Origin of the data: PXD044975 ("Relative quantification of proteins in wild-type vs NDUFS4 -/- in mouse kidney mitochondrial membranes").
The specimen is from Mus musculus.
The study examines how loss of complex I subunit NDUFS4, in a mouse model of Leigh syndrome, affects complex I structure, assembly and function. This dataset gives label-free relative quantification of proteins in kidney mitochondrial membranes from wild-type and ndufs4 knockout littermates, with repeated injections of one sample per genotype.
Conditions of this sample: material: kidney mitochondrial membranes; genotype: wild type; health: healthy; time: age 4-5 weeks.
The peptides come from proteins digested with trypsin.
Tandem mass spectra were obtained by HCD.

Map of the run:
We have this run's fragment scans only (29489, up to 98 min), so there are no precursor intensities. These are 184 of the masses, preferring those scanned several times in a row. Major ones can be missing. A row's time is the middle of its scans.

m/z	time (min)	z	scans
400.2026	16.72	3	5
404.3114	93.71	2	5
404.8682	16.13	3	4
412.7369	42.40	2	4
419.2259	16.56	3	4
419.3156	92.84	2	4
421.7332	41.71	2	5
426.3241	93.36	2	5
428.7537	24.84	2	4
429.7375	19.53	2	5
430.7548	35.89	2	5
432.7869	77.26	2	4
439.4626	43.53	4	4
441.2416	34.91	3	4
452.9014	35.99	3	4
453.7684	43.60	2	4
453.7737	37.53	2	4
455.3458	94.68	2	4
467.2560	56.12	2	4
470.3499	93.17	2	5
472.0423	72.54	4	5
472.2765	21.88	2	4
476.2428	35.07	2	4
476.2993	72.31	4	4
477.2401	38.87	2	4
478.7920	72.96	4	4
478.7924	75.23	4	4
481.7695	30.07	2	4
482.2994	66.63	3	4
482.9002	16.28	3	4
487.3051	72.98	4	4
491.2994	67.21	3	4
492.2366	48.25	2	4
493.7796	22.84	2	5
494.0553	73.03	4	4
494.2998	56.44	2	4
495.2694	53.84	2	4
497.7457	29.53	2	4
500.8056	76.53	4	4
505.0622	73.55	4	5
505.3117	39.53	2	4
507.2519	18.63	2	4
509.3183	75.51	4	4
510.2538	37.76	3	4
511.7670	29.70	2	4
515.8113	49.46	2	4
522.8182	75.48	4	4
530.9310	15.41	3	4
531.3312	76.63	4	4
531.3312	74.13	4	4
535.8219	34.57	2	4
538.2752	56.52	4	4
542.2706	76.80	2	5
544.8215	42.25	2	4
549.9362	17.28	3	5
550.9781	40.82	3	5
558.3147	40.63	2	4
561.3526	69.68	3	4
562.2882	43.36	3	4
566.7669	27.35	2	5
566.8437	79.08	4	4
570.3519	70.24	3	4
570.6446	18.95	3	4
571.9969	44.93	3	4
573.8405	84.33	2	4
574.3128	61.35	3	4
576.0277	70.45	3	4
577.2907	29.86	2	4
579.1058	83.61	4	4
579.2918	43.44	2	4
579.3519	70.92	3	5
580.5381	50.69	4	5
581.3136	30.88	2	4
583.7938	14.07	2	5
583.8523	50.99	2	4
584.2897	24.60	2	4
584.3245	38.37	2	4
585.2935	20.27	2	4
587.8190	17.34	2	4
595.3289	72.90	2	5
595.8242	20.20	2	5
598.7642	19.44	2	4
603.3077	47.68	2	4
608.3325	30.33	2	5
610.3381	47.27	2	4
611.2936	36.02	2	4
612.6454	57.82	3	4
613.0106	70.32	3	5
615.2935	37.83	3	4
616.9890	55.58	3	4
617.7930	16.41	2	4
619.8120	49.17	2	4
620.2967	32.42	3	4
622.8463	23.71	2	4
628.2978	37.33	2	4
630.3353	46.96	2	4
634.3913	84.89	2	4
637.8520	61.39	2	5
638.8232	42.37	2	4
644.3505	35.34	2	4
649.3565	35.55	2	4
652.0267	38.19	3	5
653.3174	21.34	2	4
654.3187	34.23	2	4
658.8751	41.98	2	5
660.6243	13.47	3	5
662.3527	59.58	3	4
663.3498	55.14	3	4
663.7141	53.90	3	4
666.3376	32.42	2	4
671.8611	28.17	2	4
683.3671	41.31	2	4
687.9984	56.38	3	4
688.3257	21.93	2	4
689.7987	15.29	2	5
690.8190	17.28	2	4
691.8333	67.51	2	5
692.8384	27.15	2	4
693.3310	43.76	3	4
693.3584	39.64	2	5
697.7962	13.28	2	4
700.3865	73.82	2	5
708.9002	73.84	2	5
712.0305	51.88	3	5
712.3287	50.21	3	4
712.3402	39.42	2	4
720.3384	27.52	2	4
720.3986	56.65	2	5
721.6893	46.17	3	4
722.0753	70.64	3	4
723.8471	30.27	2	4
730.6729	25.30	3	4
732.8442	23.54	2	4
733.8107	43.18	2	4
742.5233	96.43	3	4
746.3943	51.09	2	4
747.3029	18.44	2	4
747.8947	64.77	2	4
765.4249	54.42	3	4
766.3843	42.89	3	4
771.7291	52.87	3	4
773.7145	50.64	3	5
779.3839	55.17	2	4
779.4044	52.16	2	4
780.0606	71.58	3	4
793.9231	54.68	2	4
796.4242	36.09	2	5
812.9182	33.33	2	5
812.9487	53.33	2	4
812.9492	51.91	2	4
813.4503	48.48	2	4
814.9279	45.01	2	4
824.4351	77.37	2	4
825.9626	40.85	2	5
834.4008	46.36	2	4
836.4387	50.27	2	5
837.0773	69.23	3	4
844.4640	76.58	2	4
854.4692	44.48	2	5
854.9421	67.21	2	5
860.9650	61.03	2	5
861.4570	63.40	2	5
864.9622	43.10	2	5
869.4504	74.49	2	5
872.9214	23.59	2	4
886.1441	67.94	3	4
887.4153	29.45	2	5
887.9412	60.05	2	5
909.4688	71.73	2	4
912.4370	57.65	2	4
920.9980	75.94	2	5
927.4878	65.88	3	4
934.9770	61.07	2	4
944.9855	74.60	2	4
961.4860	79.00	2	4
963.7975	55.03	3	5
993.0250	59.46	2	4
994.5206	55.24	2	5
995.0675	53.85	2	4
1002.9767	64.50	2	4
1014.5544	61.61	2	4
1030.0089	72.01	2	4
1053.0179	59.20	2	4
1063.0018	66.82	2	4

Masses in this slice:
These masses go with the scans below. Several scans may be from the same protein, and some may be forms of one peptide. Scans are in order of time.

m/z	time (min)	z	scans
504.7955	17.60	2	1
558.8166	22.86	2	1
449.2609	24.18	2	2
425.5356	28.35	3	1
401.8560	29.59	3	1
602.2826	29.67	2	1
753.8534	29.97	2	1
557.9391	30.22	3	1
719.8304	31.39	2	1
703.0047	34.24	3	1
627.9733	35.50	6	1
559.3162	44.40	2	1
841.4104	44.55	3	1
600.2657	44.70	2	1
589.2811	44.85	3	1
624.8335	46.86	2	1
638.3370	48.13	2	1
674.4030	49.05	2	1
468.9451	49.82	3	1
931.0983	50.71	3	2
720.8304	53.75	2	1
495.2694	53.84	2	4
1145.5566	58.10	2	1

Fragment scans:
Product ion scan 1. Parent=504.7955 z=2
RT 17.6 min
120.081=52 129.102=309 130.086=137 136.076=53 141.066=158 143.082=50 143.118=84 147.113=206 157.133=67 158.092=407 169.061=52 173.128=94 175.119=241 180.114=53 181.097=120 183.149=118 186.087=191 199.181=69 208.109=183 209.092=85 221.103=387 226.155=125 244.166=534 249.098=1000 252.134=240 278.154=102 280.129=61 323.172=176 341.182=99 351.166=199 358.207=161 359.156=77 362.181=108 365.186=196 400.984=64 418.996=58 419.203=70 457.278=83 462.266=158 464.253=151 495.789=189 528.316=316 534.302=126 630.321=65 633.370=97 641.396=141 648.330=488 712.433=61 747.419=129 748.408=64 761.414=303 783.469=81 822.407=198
Peak assignments:
244.17  y2
528.32  y5
129.10  y1-H2O
147.11  y1
351.17  b4-NH3
495.79  parent-H2O++
208.11  b2-H2O
358.21  y3
464.25  b5-NH3
641.40  y6
130.09  y1-NH3
747.42  b8-H2O
534.30  b6-H2O
226.16  y2-H2O
341.18  y3-NH3
633.37  b7-H2O
209.09  b2-NH3
457.28  y4
783.47  y8
280.13  b3-NH3
712.43  y7
Top candidate: QPAAIAVNPK (99%)
Source protein: Low-density lipoprotein receptor-related protein 2 (Lrp2, A2ARV4)

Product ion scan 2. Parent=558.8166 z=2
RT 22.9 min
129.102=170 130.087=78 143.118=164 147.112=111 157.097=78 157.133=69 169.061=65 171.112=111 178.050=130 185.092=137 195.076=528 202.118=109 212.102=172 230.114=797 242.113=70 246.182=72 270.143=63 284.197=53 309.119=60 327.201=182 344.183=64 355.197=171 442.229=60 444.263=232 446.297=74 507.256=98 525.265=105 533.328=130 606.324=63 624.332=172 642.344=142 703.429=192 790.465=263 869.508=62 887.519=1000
Peak assignments:
887.52  y9
230.11  b2
790.47  y8
444.26  y9++
703.43  y7
212.10  b2-H2O
355.20  int. PSGI
129.10  y1-H2O
143.12  int. GI-CO
185.09  int. PS
533.33  y5
171.11  int. GI
147.11  y1
202.12  a2
130.09  y1-NH3
157.10  int. PS-CO
446.30  y4
246.18  y2
242.11  int. PSG
869.51  y9-H2O
442.23  int. PSGIS
Top candidate: TQPSGISTVVK (99%)
Source protein: Low-density lipoprotein receptor-related protein 2 (Lrp2, A2ARV4)

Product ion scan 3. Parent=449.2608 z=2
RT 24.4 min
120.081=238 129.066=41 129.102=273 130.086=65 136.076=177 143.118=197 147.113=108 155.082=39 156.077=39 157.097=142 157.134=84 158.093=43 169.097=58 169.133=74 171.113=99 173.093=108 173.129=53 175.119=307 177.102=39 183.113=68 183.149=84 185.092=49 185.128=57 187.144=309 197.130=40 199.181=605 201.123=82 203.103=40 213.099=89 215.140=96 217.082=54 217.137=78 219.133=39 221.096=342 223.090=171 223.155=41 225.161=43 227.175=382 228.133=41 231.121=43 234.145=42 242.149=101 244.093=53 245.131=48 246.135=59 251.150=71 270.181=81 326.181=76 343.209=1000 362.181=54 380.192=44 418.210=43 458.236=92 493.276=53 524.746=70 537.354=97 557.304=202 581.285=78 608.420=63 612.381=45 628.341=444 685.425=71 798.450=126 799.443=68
Peak assignments:
343.21  y3
628.34  y6
175.12  y1
129.10  a2
557.30  y5
157.10  b2
798.45  y8
242.15  int. GIA
458.24  y4
270.18  b3
326.18  y3-NH3
158.09  y1-NH3
Top candidate: VGIAVDPAR (99%)
Source protein: Low-density lipoprotein receptor-related protein 2 (Lrp2, A2ARV4)

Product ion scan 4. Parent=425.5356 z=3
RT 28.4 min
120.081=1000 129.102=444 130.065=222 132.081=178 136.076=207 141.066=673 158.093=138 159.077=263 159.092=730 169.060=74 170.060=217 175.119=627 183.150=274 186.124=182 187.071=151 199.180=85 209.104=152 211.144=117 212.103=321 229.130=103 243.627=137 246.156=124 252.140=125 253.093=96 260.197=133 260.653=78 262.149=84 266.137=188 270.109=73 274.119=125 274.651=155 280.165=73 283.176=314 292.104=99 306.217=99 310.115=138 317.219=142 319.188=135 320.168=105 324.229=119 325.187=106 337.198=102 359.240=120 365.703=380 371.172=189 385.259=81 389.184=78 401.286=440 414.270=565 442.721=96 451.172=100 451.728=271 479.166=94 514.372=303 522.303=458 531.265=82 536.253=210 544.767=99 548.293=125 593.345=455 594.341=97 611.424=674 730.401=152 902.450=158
Peak assignments:
159.09  W immonium
175.12  y1
522.30  y4
593.35  y5
365.70  y6++
451.73  y8++
159.08  a2
536.25  y9-NH3++
136.08  Y immonium
902.45  y8
730.40  y6
187.07  b2
310.12  int. GDH
158.09  y1-NH3
246.16  y2
359.24  y3
229.13  y2-NH3
544.77  y9++
442.72  y8-H2O++
169.06  b2-H2O
Top candidate: ADWGDHAYIAR (99%)
Source protein: Low-density lipoprotein receptor-related protein 2 (Lrp2, A2ARV4)

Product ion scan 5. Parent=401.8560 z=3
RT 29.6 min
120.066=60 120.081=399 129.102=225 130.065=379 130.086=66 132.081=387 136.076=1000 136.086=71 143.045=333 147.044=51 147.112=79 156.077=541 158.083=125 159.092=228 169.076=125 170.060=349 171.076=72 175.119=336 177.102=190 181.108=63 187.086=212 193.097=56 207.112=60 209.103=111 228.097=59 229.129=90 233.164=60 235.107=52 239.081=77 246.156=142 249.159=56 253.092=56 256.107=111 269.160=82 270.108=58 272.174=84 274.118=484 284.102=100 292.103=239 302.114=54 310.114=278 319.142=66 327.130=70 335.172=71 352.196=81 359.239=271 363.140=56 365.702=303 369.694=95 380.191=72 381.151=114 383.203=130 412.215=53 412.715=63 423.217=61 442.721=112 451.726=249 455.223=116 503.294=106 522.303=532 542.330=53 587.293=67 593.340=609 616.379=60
Relative to scan 4, the neutral mass is about 71.04 Da lighter. Recurring here: that scan's y1, y2, y3, y4, y5, y6++ and y8++.
Peak assignments:
136.08  Y immonium
593.34  y5
522.30  y4
274.12  a2
175.12  y1
365.70  y6++
310.11  int. GDH
359.24  y3
451.73  y8++
159.09  W immonium
246.16  y2
381.15  int. GDHA
442.72  y8-H2O++
209.10  int. HA
284.10  b2-H2O
229.13  y2-NH3
181.11  int. HA-CO
423.22  y7++
207.11  int. AY-CO
253.09  int. DH
302.11  b2
235.11  int. AY
Top candidate: DWGDHAYIAR (99%)
Source protein: Low-density lipoprotein receptor-related protein 2 (Lrp2, A2ARV4)

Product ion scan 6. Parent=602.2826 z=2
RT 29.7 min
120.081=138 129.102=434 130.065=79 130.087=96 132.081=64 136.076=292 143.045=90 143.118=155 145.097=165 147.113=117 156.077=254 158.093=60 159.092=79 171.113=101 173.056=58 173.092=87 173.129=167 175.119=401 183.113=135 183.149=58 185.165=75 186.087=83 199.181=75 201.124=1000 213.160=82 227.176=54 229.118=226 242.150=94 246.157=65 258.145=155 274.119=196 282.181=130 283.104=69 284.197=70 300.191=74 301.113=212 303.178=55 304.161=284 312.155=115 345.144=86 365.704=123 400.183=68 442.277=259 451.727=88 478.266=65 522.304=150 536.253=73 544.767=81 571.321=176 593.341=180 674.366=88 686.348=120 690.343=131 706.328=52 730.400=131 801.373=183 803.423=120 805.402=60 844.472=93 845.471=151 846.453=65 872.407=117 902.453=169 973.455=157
The same neutral mass as scan 5, at another charge and at about the same time. Shared peaks include that scan's y1, y2, y4, y5, y6++ and y8++.
Peak assignments:
175.12  y1
136.08  Y immonium
274.12  a2
593.34  y5
902.45  y8
522.30  y4
730.40  y6
365.70  y6++
451.73  y8++
544.77  y9++
159.09  W immonium
536.25  y9-NH3++
246.16  y2
158.09  y1-NH3
Top candidate: DWGDHAYIAR (99%)
Source protein: Low-density lipoprotein receptor-related protein 2 (Lrp2, A2ARV4)

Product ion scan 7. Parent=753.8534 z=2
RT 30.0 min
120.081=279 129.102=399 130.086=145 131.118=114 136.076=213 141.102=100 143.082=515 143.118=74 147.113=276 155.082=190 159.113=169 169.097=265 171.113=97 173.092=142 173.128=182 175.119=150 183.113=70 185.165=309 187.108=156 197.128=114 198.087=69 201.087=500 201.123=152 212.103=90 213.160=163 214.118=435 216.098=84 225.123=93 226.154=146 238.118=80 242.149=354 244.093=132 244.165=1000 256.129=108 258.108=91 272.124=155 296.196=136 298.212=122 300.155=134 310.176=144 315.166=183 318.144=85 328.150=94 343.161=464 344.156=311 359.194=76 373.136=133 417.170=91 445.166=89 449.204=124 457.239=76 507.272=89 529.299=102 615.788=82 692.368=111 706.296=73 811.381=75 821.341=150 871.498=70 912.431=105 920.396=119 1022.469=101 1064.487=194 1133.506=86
Peak assignments:
129.10  y1-H2O
120.08  F immonium
147.11  y1
136.08  Y immonium
130.09  y1-NH3
912.43  y8
258.11  b3-H2O
811.38  y7
Top candidate: SSTPGYTATEDTFK isolated at M+2 (60%)
Source protein: Low-density lipoprotein receptor-related protein 2 (Lrp2, A2ARV4), if the peptide is right

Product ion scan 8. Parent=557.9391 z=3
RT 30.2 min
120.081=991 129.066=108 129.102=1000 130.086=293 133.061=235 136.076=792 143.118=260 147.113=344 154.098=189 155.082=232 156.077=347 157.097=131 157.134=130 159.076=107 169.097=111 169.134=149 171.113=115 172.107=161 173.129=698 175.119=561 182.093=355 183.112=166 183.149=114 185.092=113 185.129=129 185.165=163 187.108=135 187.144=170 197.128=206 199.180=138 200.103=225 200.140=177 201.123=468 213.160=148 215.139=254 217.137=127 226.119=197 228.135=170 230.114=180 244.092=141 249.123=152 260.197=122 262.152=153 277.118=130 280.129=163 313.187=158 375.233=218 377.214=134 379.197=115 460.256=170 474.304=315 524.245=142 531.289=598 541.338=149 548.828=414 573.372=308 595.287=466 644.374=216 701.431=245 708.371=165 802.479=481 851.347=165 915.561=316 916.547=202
Peak assignments:
136.08  Y immonium
531.29  y5-CH4SO
175.12  y1
595.29  y5
644.37  y6-CH4SO
851.35  b8
708.37  y6
524.25  y4
377.21  y3
Top candidate: ANKYDGSDLIAM(ox)TTR (90%)
Source protein: Low-density lipoprotein receptor-related protein 2 (Lrp2, A2ARV4)
Likely interfering peptide: QAITQVVISR [z=2] - b2 200.10, y2 262.15, b3 313.19, y3 375.23, y4 474.30, y5 573.37, y6 701.43, y7 802.48, y8 915.56

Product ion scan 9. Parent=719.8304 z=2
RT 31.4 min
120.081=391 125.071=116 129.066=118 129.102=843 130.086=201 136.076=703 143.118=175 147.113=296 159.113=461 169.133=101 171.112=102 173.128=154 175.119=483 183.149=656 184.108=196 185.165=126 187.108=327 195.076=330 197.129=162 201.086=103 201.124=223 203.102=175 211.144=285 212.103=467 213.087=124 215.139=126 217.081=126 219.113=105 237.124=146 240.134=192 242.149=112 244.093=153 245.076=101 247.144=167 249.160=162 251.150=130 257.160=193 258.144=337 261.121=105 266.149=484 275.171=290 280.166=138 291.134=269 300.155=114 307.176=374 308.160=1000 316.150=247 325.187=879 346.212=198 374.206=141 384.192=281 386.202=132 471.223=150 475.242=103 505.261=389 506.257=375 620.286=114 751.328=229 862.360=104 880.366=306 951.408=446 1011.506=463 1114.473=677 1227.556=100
Peak assignments:
308.16  b3-NH3
325.19  b3
129.10  y1-H2O
136.08  Y immonium
1114.47  y9
183.15  int. PI-CO
212.10  b2
951.41  y8
505.26  y4
307.18  b3-H2O
258.14  y2-NH3
195.08  b2-NH3
880.37  y7
147.11  y1
275.17  y2
211.14  int. PI
751.33  y6
130.09  y1-NH3
184.11  a2
257.16  y2-H2O
471.22  b4-NH3
374.21  int. PIY
386.20  y3-H2O
217.08  int. DT
620.29  y5
862.36  y7-H2O
201.09  int. AE
1227.56  y10
Top candidate: NPIYAEMDTEQK (99%)
Source protein: Low-density lipoprotein receptor-related protein 2 (Lrp2, A2ARV4)

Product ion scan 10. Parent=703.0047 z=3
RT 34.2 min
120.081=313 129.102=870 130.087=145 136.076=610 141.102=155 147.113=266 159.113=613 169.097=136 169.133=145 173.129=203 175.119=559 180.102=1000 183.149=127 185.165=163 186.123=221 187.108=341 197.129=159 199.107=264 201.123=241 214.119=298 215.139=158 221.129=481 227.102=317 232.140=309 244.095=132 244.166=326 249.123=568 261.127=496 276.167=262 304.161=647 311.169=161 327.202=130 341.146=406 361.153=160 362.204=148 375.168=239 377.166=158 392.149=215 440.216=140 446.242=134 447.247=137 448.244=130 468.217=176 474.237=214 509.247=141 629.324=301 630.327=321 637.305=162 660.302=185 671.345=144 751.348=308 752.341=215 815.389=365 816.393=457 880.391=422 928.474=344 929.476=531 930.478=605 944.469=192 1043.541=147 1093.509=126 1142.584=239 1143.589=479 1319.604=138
Peak assignments:
159.11  a2
136.08  Y immonium
175.12  y1
880.39  y7
341.15  int. PEN
187.11  b2
232.14  y2
751.35  y6
660.30  y11++
637.31  y5
509.25  y4
440.22  int. VPEN
1319.60  y11
169.10  b2-H2O
1093.51  y9
Top candidate: SVSSQVTVPENVENQNYGR (99%)
Source protein: Low-density lipoprotein receptor-related protein 2 (Lrp2, A2ARV4)

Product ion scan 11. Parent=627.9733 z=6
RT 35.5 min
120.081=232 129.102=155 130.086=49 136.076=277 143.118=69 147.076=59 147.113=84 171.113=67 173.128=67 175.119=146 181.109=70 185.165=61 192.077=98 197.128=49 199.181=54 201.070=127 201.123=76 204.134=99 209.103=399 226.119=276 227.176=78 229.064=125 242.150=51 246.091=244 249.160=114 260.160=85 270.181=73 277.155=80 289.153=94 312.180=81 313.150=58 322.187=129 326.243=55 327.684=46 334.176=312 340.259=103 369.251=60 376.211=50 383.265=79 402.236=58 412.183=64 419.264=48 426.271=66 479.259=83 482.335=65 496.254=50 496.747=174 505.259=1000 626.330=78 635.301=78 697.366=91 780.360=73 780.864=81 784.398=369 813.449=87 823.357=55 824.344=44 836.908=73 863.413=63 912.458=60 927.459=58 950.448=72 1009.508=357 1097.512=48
Peak assignments:
136.08  Y immonium
120.08  F immonium
175.12  y1
312.18  y2
780.86  y13++ isotope
635.30  y5
780.36  y13++
836.91  y14++
950.45  y8
863.41  y7
1097.51  y9
Top candidate: NAITIDYTNDLLYWADAHLGYIEFSDLEGHHR (90%)
Source protein: Low-density lipoprotein receptor-related protein 2 (Lrp2, A2ARV4)

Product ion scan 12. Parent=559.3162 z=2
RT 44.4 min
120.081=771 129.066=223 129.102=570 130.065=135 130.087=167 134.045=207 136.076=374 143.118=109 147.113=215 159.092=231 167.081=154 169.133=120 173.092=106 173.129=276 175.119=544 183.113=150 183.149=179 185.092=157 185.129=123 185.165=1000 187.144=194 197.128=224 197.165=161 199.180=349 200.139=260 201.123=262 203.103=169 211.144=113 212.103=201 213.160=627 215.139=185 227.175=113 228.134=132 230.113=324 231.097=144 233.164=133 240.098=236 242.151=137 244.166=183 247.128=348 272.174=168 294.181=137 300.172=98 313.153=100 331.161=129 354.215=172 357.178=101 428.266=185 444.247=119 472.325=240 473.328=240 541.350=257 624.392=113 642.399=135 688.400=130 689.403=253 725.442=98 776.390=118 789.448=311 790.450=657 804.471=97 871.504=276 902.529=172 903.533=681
Peak assignments:
247.13  y2
871.50  b7
541.35  b4
159.09  W immonium
134.05  y1
428.27  b3
642.40  b5
624.39  b5-H2O
357.18  y3-H2O
Top candidate: KWLITTQLD (85%)
Source protein: Low-density lipoprotein receptor-related protein 2 (Lrp2, A2ARV4)

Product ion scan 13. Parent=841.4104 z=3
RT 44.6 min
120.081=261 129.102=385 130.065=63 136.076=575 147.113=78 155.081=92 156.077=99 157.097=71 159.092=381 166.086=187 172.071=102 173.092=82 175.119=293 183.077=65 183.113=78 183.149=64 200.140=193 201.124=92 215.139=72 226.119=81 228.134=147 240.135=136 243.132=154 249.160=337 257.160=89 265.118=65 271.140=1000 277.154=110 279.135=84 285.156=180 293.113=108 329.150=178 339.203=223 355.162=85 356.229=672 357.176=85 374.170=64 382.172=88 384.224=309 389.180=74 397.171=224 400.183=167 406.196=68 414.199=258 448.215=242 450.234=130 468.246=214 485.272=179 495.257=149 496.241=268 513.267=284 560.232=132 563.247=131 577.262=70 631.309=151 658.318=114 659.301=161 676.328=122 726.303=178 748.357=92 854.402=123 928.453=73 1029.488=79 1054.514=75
Peak assignments:
136.08  Y immonium
159.09  W immonium
249.16  a2
175.12  y1
448.22  y4
726.30  y6
563.25  y5
854.40  y7
277.15  b2
748.36  y19+++
1054.51  y9
374.17  y3-NH3
Top candidate: IYWSDSKEDVIESIKYDGTDR isolated at M+3 (90%)
Source protein: Low-density lipoprotein receptor-related protein 2 (Lrp2, A2ARV4)

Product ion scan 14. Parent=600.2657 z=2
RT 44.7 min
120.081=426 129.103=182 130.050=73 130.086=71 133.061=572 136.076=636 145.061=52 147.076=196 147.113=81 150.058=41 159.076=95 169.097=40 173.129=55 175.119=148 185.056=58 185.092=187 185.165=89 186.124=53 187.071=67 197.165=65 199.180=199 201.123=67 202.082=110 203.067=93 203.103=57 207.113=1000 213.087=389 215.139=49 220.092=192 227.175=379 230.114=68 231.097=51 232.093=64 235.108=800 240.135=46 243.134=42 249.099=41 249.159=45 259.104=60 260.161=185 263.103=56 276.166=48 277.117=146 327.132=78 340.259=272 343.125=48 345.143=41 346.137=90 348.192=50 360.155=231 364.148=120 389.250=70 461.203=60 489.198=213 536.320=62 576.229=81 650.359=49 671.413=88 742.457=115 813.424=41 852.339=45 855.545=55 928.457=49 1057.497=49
Peak assignments:
207.11  a2
235.11  b2
136.08  Y immonium
133.06  y1
120.08  F immonium
213.09  int. PD
360.16  int. PDF
489.20  int. PDFE
220.09  y2
185.09  int. PD-CO
277.12  y3
364.15  y4
202.08  y2-H2O
203.07  y2-NH3
346.14  y4-H2O
576.23  int. PDFES
232.09  int. SGS
259.10  y3-H2O
263.10  int. DF
145.06  int. SG
348.19  b3
852.34  y8
Top candidate: AYLPDFESGSN (99%)
Source protein: Low-density lipoprotein receptor-related protein 2 (Lrp2, A2ARV4)

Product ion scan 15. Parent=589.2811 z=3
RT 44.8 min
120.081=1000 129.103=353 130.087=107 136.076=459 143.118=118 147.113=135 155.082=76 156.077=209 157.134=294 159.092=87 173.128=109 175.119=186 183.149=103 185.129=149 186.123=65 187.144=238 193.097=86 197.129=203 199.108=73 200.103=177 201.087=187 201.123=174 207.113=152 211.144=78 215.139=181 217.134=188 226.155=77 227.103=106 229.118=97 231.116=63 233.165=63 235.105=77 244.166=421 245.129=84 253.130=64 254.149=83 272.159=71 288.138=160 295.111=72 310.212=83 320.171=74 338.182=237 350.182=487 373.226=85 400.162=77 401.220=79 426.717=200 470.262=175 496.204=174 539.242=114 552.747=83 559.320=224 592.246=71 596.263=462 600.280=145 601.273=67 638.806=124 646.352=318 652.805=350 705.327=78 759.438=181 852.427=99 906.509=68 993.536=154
Peak assignments:
120.08  F immonium
596.26  b10++
652.81  b11++
338.18  b3
201.09  y2-NH3
200.10  y2-H2O
201.12  b2
600.28  b5
539.24  b9++
173.13  a2
705.33  int. PQDHNL
400.16  int. HFD
320.17  b3-H2O
592.25  int. PQDHN
Top candidate: SLHFDPQDHNLPFQA (85%)
Source protein: Low-density lipoprotein receptor-related protein 2 (Lrp2, A2ARV4)

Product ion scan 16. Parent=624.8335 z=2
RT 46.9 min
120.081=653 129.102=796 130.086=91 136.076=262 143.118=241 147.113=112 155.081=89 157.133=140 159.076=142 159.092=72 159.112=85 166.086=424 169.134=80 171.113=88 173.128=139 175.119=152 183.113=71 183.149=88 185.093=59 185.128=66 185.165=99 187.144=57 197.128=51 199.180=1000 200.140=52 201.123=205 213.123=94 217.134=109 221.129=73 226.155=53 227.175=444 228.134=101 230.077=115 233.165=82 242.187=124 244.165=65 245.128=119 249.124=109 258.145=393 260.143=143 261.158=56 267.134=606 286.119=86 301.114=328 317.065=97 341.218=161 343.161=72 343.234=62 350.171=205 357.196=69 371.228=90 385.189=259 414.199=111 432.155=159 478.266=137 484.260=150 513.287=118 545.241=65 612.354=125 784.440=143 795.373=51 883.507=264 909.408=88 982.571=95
Peak assignments:
199.18  a2
120.08  F immonium
227.18  b2
301.11  int. NDA
350.17  y3
341.22  int. IIN
432.16  int. NDAM
478.27  y4
414.20  int. INDA
909.41  y8
343.16  int. IND
357.20  int. MKP
795.37  y7
Top candidate: LIINDAMKPFS (65%)
Source protein: Low-density lipoprotein receptor-related protein 2 (Lrp2, A2ARV4), if the peptide is right

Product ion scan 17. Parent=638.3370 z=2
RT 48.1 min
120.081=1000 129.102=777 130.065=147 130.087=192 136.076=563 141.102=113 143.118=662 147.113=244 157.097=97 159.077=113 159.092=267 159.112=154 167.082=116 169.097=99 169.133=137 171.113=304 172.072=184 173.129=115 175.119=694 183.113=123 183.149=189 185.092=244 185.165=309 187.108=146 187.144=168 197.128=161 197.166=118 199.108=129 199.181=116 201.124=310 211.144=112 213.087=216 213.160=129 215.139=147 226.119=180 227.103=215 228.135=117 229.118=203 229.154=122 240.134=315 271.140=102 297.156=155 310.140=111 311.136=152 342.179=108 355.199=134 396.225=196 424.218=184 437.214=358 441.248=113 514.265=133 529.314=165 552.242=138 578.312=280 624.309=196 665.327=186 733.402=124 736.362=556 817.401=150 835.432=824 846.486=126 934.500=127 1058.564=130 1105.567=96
Peak assignments:
120.08  F immonium
835.43  y7
175.12  y1
143.12  a2
736.36  y6
437.21  y3
171.11  b2
665.33  y5
424.22  b5-NH3
552.24  y4
934.50  y8
228.14  b3
441.25  b5
342.18  b4
271.14  int. GNV
1105.57  y10
Top candidate: GLGNVVALDFDR (99%)
Source protein: Low-density lipoprotein receptor-related protein 2 (Lrp2, A2ARV4)

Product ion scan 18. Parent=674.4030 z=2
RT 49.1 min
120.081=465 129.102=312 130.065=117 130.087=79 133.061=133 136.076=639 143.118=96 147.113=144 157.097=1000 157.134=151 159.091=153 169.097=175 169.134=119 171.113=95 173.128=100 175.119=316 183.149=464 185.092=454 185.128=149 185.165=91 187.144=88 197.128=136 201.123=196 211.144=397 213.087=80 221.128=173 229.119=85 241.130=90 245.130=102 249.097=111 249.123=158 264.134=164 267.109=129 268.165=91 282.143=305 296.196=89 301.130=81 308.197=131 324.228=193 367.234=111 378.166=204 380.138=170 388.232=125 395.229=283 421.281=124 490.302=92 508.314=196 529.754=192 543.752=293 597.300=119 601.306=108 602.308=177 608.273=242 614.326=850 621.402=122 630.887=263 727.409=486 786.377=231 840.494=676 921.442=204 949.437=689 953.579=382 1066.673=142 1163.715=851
Peak assignments:
157.10  a2
1163.72  y10
614.33  y5
840.49  y7
727.41  y6
183.15  int. PL-CO
185.09  b2
211.14  int. PL
953.58  y8
175.12  y1
282.14  b3
395.23  b4
630.89  y11++
508.31  b5
324.23  int. PLL
264.13  b3-H2O
308.20  int. PPL
388.23  y3
421.28  int. PPLL
621.40  b6
597.30  y5-NH3
367.23  a4
490.30  b5-H2O
Top candidate: SPPLLLLPENVR (99%)
Source protein: Low-density lipoprotein receptor-related protein 2 (Lrp2, A2ARV4)

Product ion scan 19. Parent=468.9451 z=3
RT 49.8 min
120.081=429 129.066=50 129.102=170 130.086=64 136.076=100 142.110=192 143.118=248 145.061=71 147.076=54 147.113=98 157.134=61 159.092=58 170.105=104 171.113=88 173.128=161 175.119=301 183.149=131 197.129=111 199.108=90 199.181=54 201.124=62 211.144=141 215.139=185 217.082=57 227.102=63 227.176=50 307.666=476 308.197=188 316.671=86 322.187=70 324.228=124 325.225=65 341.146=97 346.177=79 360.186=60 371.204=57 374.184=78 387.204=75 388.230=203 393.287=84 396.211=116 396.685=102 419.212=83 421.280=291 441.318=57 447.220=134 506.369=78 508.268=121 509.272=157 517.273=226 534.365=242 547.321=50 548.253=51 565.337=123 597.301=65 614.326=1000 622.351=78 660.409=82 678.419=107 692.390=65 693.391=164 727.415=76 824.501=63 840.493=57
Against scan 18, the neutral mass is about 57.02 Da heavier. Shared peaks include scan 18's y1, y3, y5, y6 and y7. Shifted by that mass: that scan's b5 to 565.34 (b6 here), b6 to 678.42 (b7 here).
Peak assignments:
614.33  y5
307.67  y5++
175.12  y1
421.28  int. PPLL
534.37  int. PPLLL
517.27  y4
388.23  y3
308.20  int. PPL
324.23  int. PLL
565.34  b6
678.42  b7
341.15  int. PEN
660.41  b7-H2O
727.42  y6
145.06  b2
597.30  y5-NH3
840.49  y7
371.20  y3-NH3
547.32  b6-H2O
Top candidate: GSPPLLLLPENVR (99%)
Source protein: Low-density lipoprotein receptor-related protein 2 (Lrp2, A2ARV4)

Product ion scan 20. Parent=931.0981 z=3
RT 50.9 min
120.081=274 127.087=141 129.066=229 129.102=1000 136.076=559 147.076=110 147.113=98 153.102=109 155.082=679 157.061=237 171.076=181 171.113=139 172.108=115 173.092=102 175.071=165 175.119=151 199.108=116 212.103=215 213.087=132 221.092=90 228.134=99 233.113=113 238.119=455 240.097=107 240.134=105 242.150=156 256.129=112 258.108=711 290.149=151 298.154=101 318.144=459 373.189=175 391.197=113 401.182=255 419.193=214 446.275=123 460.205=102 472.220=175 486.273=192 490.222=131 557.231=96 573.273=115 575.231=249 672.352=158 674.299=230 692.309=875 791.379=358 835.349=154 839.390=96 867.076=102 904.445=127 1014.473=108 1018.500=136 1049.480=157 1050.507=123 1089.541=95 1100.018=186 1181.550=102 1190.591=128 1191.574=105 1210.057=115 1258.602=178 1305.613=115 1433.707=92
Peak assignments:
692.31  y6
258.11  b3-H2O
136.08  Y immonium
318.14  int. PGY
238.12  int. TPG-H2O
791.38  y7
120.08  F immonium
157.06  b2-H2O
674.30  y6-H2O
419.19  int. TPGY
1100.02  y20++
1258.60  y23++
175.07  b2
1049.48  y19++
1018.50  y9
1190.59  y11
1210.06  y22++
1305.61  y12
391.20  int. FKD
233.11  y2
256.13  int. TPG
147.08  a2
1181.55  y21++
460.21  int. KEDS
839.39  y23+++
1089.54  y10
1433.71  y13
Top candidate: SSTPGYTATEDTFKDTANLVKEDSDV (99%)
Source protein: Low-density lipoprotein receptor-related protein 2 (Lrp2, A2ARV4)

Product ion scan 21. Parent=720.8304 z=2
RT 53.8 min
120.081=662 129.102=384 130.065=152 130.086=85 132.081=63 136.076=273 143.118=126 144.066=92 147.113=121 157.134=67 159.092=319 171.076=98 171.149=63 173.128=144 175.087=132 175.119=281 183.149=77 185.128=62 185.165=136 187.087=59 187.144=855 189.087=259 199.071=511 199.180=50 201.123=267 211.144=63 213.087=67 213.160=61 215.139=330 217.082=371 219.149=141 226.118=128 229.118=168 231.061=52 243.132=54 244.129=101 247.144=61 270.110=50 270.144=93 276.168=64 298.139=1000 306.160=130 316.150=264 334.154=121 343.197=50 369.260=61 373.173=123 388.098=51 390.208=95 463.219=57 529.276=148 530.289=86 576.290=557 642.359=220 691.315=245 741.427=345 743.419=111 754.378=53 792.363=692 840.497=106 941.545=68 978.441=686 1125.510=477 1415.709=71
Peak assignments:
298.14  b3-H2O
792.36  y6
978.44  y7
120.08  F immonium
576.29  y4
199.07  b2-H2O
1125.51  y8
217.08  b2
159.09  W immonium
175.12  y1
201.12  int. TV
316.15  b3
189.09  a2
691.32  y5
173.13  int. TV-CO
219.15  int. VF-CO
306.16  int. FW-CO
334.15  int. FW
390.21  y3
276.17  y2
247.14  int. VF
463.22  b4
Top candidate: DTVFWTDWNTR (99%)
Source protein: Low-density lipoprotein receptor-related protein 2 (Lrp2, A2ARV4)

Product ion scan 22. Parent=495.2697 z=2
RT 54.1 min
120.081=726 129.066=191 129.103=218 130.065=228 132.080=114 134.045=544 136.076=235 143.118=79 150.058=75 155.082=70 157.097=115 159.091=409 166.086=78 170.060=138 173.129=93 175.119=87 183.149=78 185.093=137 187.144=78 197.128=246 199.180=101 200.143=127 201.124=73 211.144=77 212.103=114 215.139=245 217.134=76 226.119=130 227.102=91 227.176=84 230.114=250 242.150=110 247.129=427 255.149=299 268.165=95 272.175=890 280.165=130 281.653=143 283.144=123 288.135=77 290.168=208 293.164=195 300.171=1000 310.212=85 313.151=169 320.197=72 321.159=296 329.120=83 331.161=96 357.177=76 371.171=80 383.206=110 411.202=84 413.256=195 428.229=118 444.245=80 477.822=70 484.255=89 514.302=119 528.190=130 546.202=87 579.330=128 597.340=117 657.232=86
Compared with scan 12, the neutral mass is about 128.09 Da lighter. The peaks in common include scan 12's y1 and y2. Shifted by that mass: scan 12's b3 to 300.17 (b2 here), b4 to 413.26 (b3 here), b5 to 514.30 (b4 here).
Peak assignments:
300.17  b2
272.18  a2
134.05  y1
247.13  y2
159.09  W immonium
413.26  b3
313.15  int. TTQ-H2O
514.30  b4
597.34  b5-H2O
331.16  int. TTQ
444.25  int. ITTQ
357.18  y3-H2O
Top candidate: WLITTQLD (98%)
Source protein: Low-density lipoprotein receptor-related protein 2 (Lrp2, A2ARV4)

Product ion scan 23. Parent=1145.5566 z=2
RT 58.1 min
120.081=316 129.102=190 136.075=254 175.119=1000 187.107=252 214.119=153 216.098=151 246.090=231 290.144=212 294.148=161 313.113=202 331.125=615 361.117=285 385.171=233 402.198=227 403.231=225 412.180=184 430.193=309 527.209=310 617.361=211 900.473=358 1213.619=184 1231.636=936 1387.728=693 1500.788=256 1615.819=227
Peak assignments:
175.12  y1
1231.64  y11
1387.73  y13
331.13  b4
900.47  y8
120.08  F immonium
527.21  b6-NH3
430.19  b5
361.12  int. NMD
1500.79  y14
187.11  int. VS
385.17  int. GPET
246.09  int. NM
1615.82  y15
402.20  a5
403.23  y3
290.14  y2
617.36  y5
313.11  b4-H2O
1213.62  y11-H2O
412.18  b5-H2O
214.12  int. VN
216.10  b3
Top candidate: SGADVNMDIGVSPFGPETIIDR (99%)
Source protein: Low-density lipoprotein receptor-related protein 2 (Lrp2, A2ARV4)

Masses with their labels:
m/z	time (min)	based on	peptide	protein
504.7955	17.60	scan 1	QPAAIAVNPK	Lrp2
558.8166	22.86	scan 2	TQPSGISTVVK	Lrp2
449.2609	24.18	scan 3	VGIAVDPAR	Lrp2
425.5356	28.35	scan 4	ADWGDHAYIAR	Lrp2
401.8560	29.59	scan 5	DWGDHAYIAR	Lrp2
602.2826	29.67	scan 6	DWGDHAYIAR	Lrp2
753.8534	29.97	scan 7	SSTPGYTATEDTFK isolated at M+2 (uncertain)	Lrp2, if the peptide is right
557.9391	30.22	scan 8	ANKYDGSDLIAM(ox)TTR	Lrp2
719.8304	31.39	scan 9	NPIYAEMDTEQK	Lrp2
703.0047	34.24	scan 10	SVSSQVTVPENVENQNYGR	Lrp2
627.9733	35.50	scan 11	NAITIDYTNDLLYWADAHLGYIEFSDLEGHHR	Lrp2
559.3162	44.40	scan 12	KWLITTQLD	Lrp2
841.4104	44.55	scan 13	IYWSDSKEDVIESIKYDGTDR isolated at M+3	Lrp2
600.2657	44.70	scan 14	AYLPDFESGSN	Lrp2
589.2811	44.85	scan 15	SLHFDPQDHNLPFQA	Lrp2
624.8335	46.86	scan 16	LIINDAMKPFS (uncertain)	Lrp2, if the peptide is right
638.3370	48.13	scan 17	GLGNVVALDFDR	Lrp2
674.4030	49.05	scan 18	SPPLLLLPENVR	Lrp2
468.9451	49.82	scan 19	GSPPLLLLPENVR	Lrp2
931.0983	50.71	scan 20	SSTPGYTATEDTFKDTANLVKEDSDV	Lrp2
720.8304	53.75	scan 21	DTVFWTDWNTR	Lrp2
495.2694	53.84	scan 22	WLITTQLD	Lrp2
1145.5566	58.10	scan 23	SGADVNMDIGVSPFGPETIIDR	Lrp2

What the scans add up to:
- Scans 1, 2, 3, 4, 5, 6, 8, 9, 10, 11, 12, 13, 14, 15, 17, 18, 19, 20, 21, 22 and 23: 20 peptides of Low-density lipoprotein receptor-related protein 2 (Lrp2, A2ARV4). These scans cover residues 1875-1883, 2401-2415, 2619-2633, 2636-2646, 3227-3238, 3340-3350, 3370-3401, 3420-3430, 4053-4065, 4120-4130, 4179-4197, 4246-4266, 4482-4503, 4544-4562, 4603-4614 and 4635-4660 of its 4660 residues. Scans 7 and 16 may belong here too.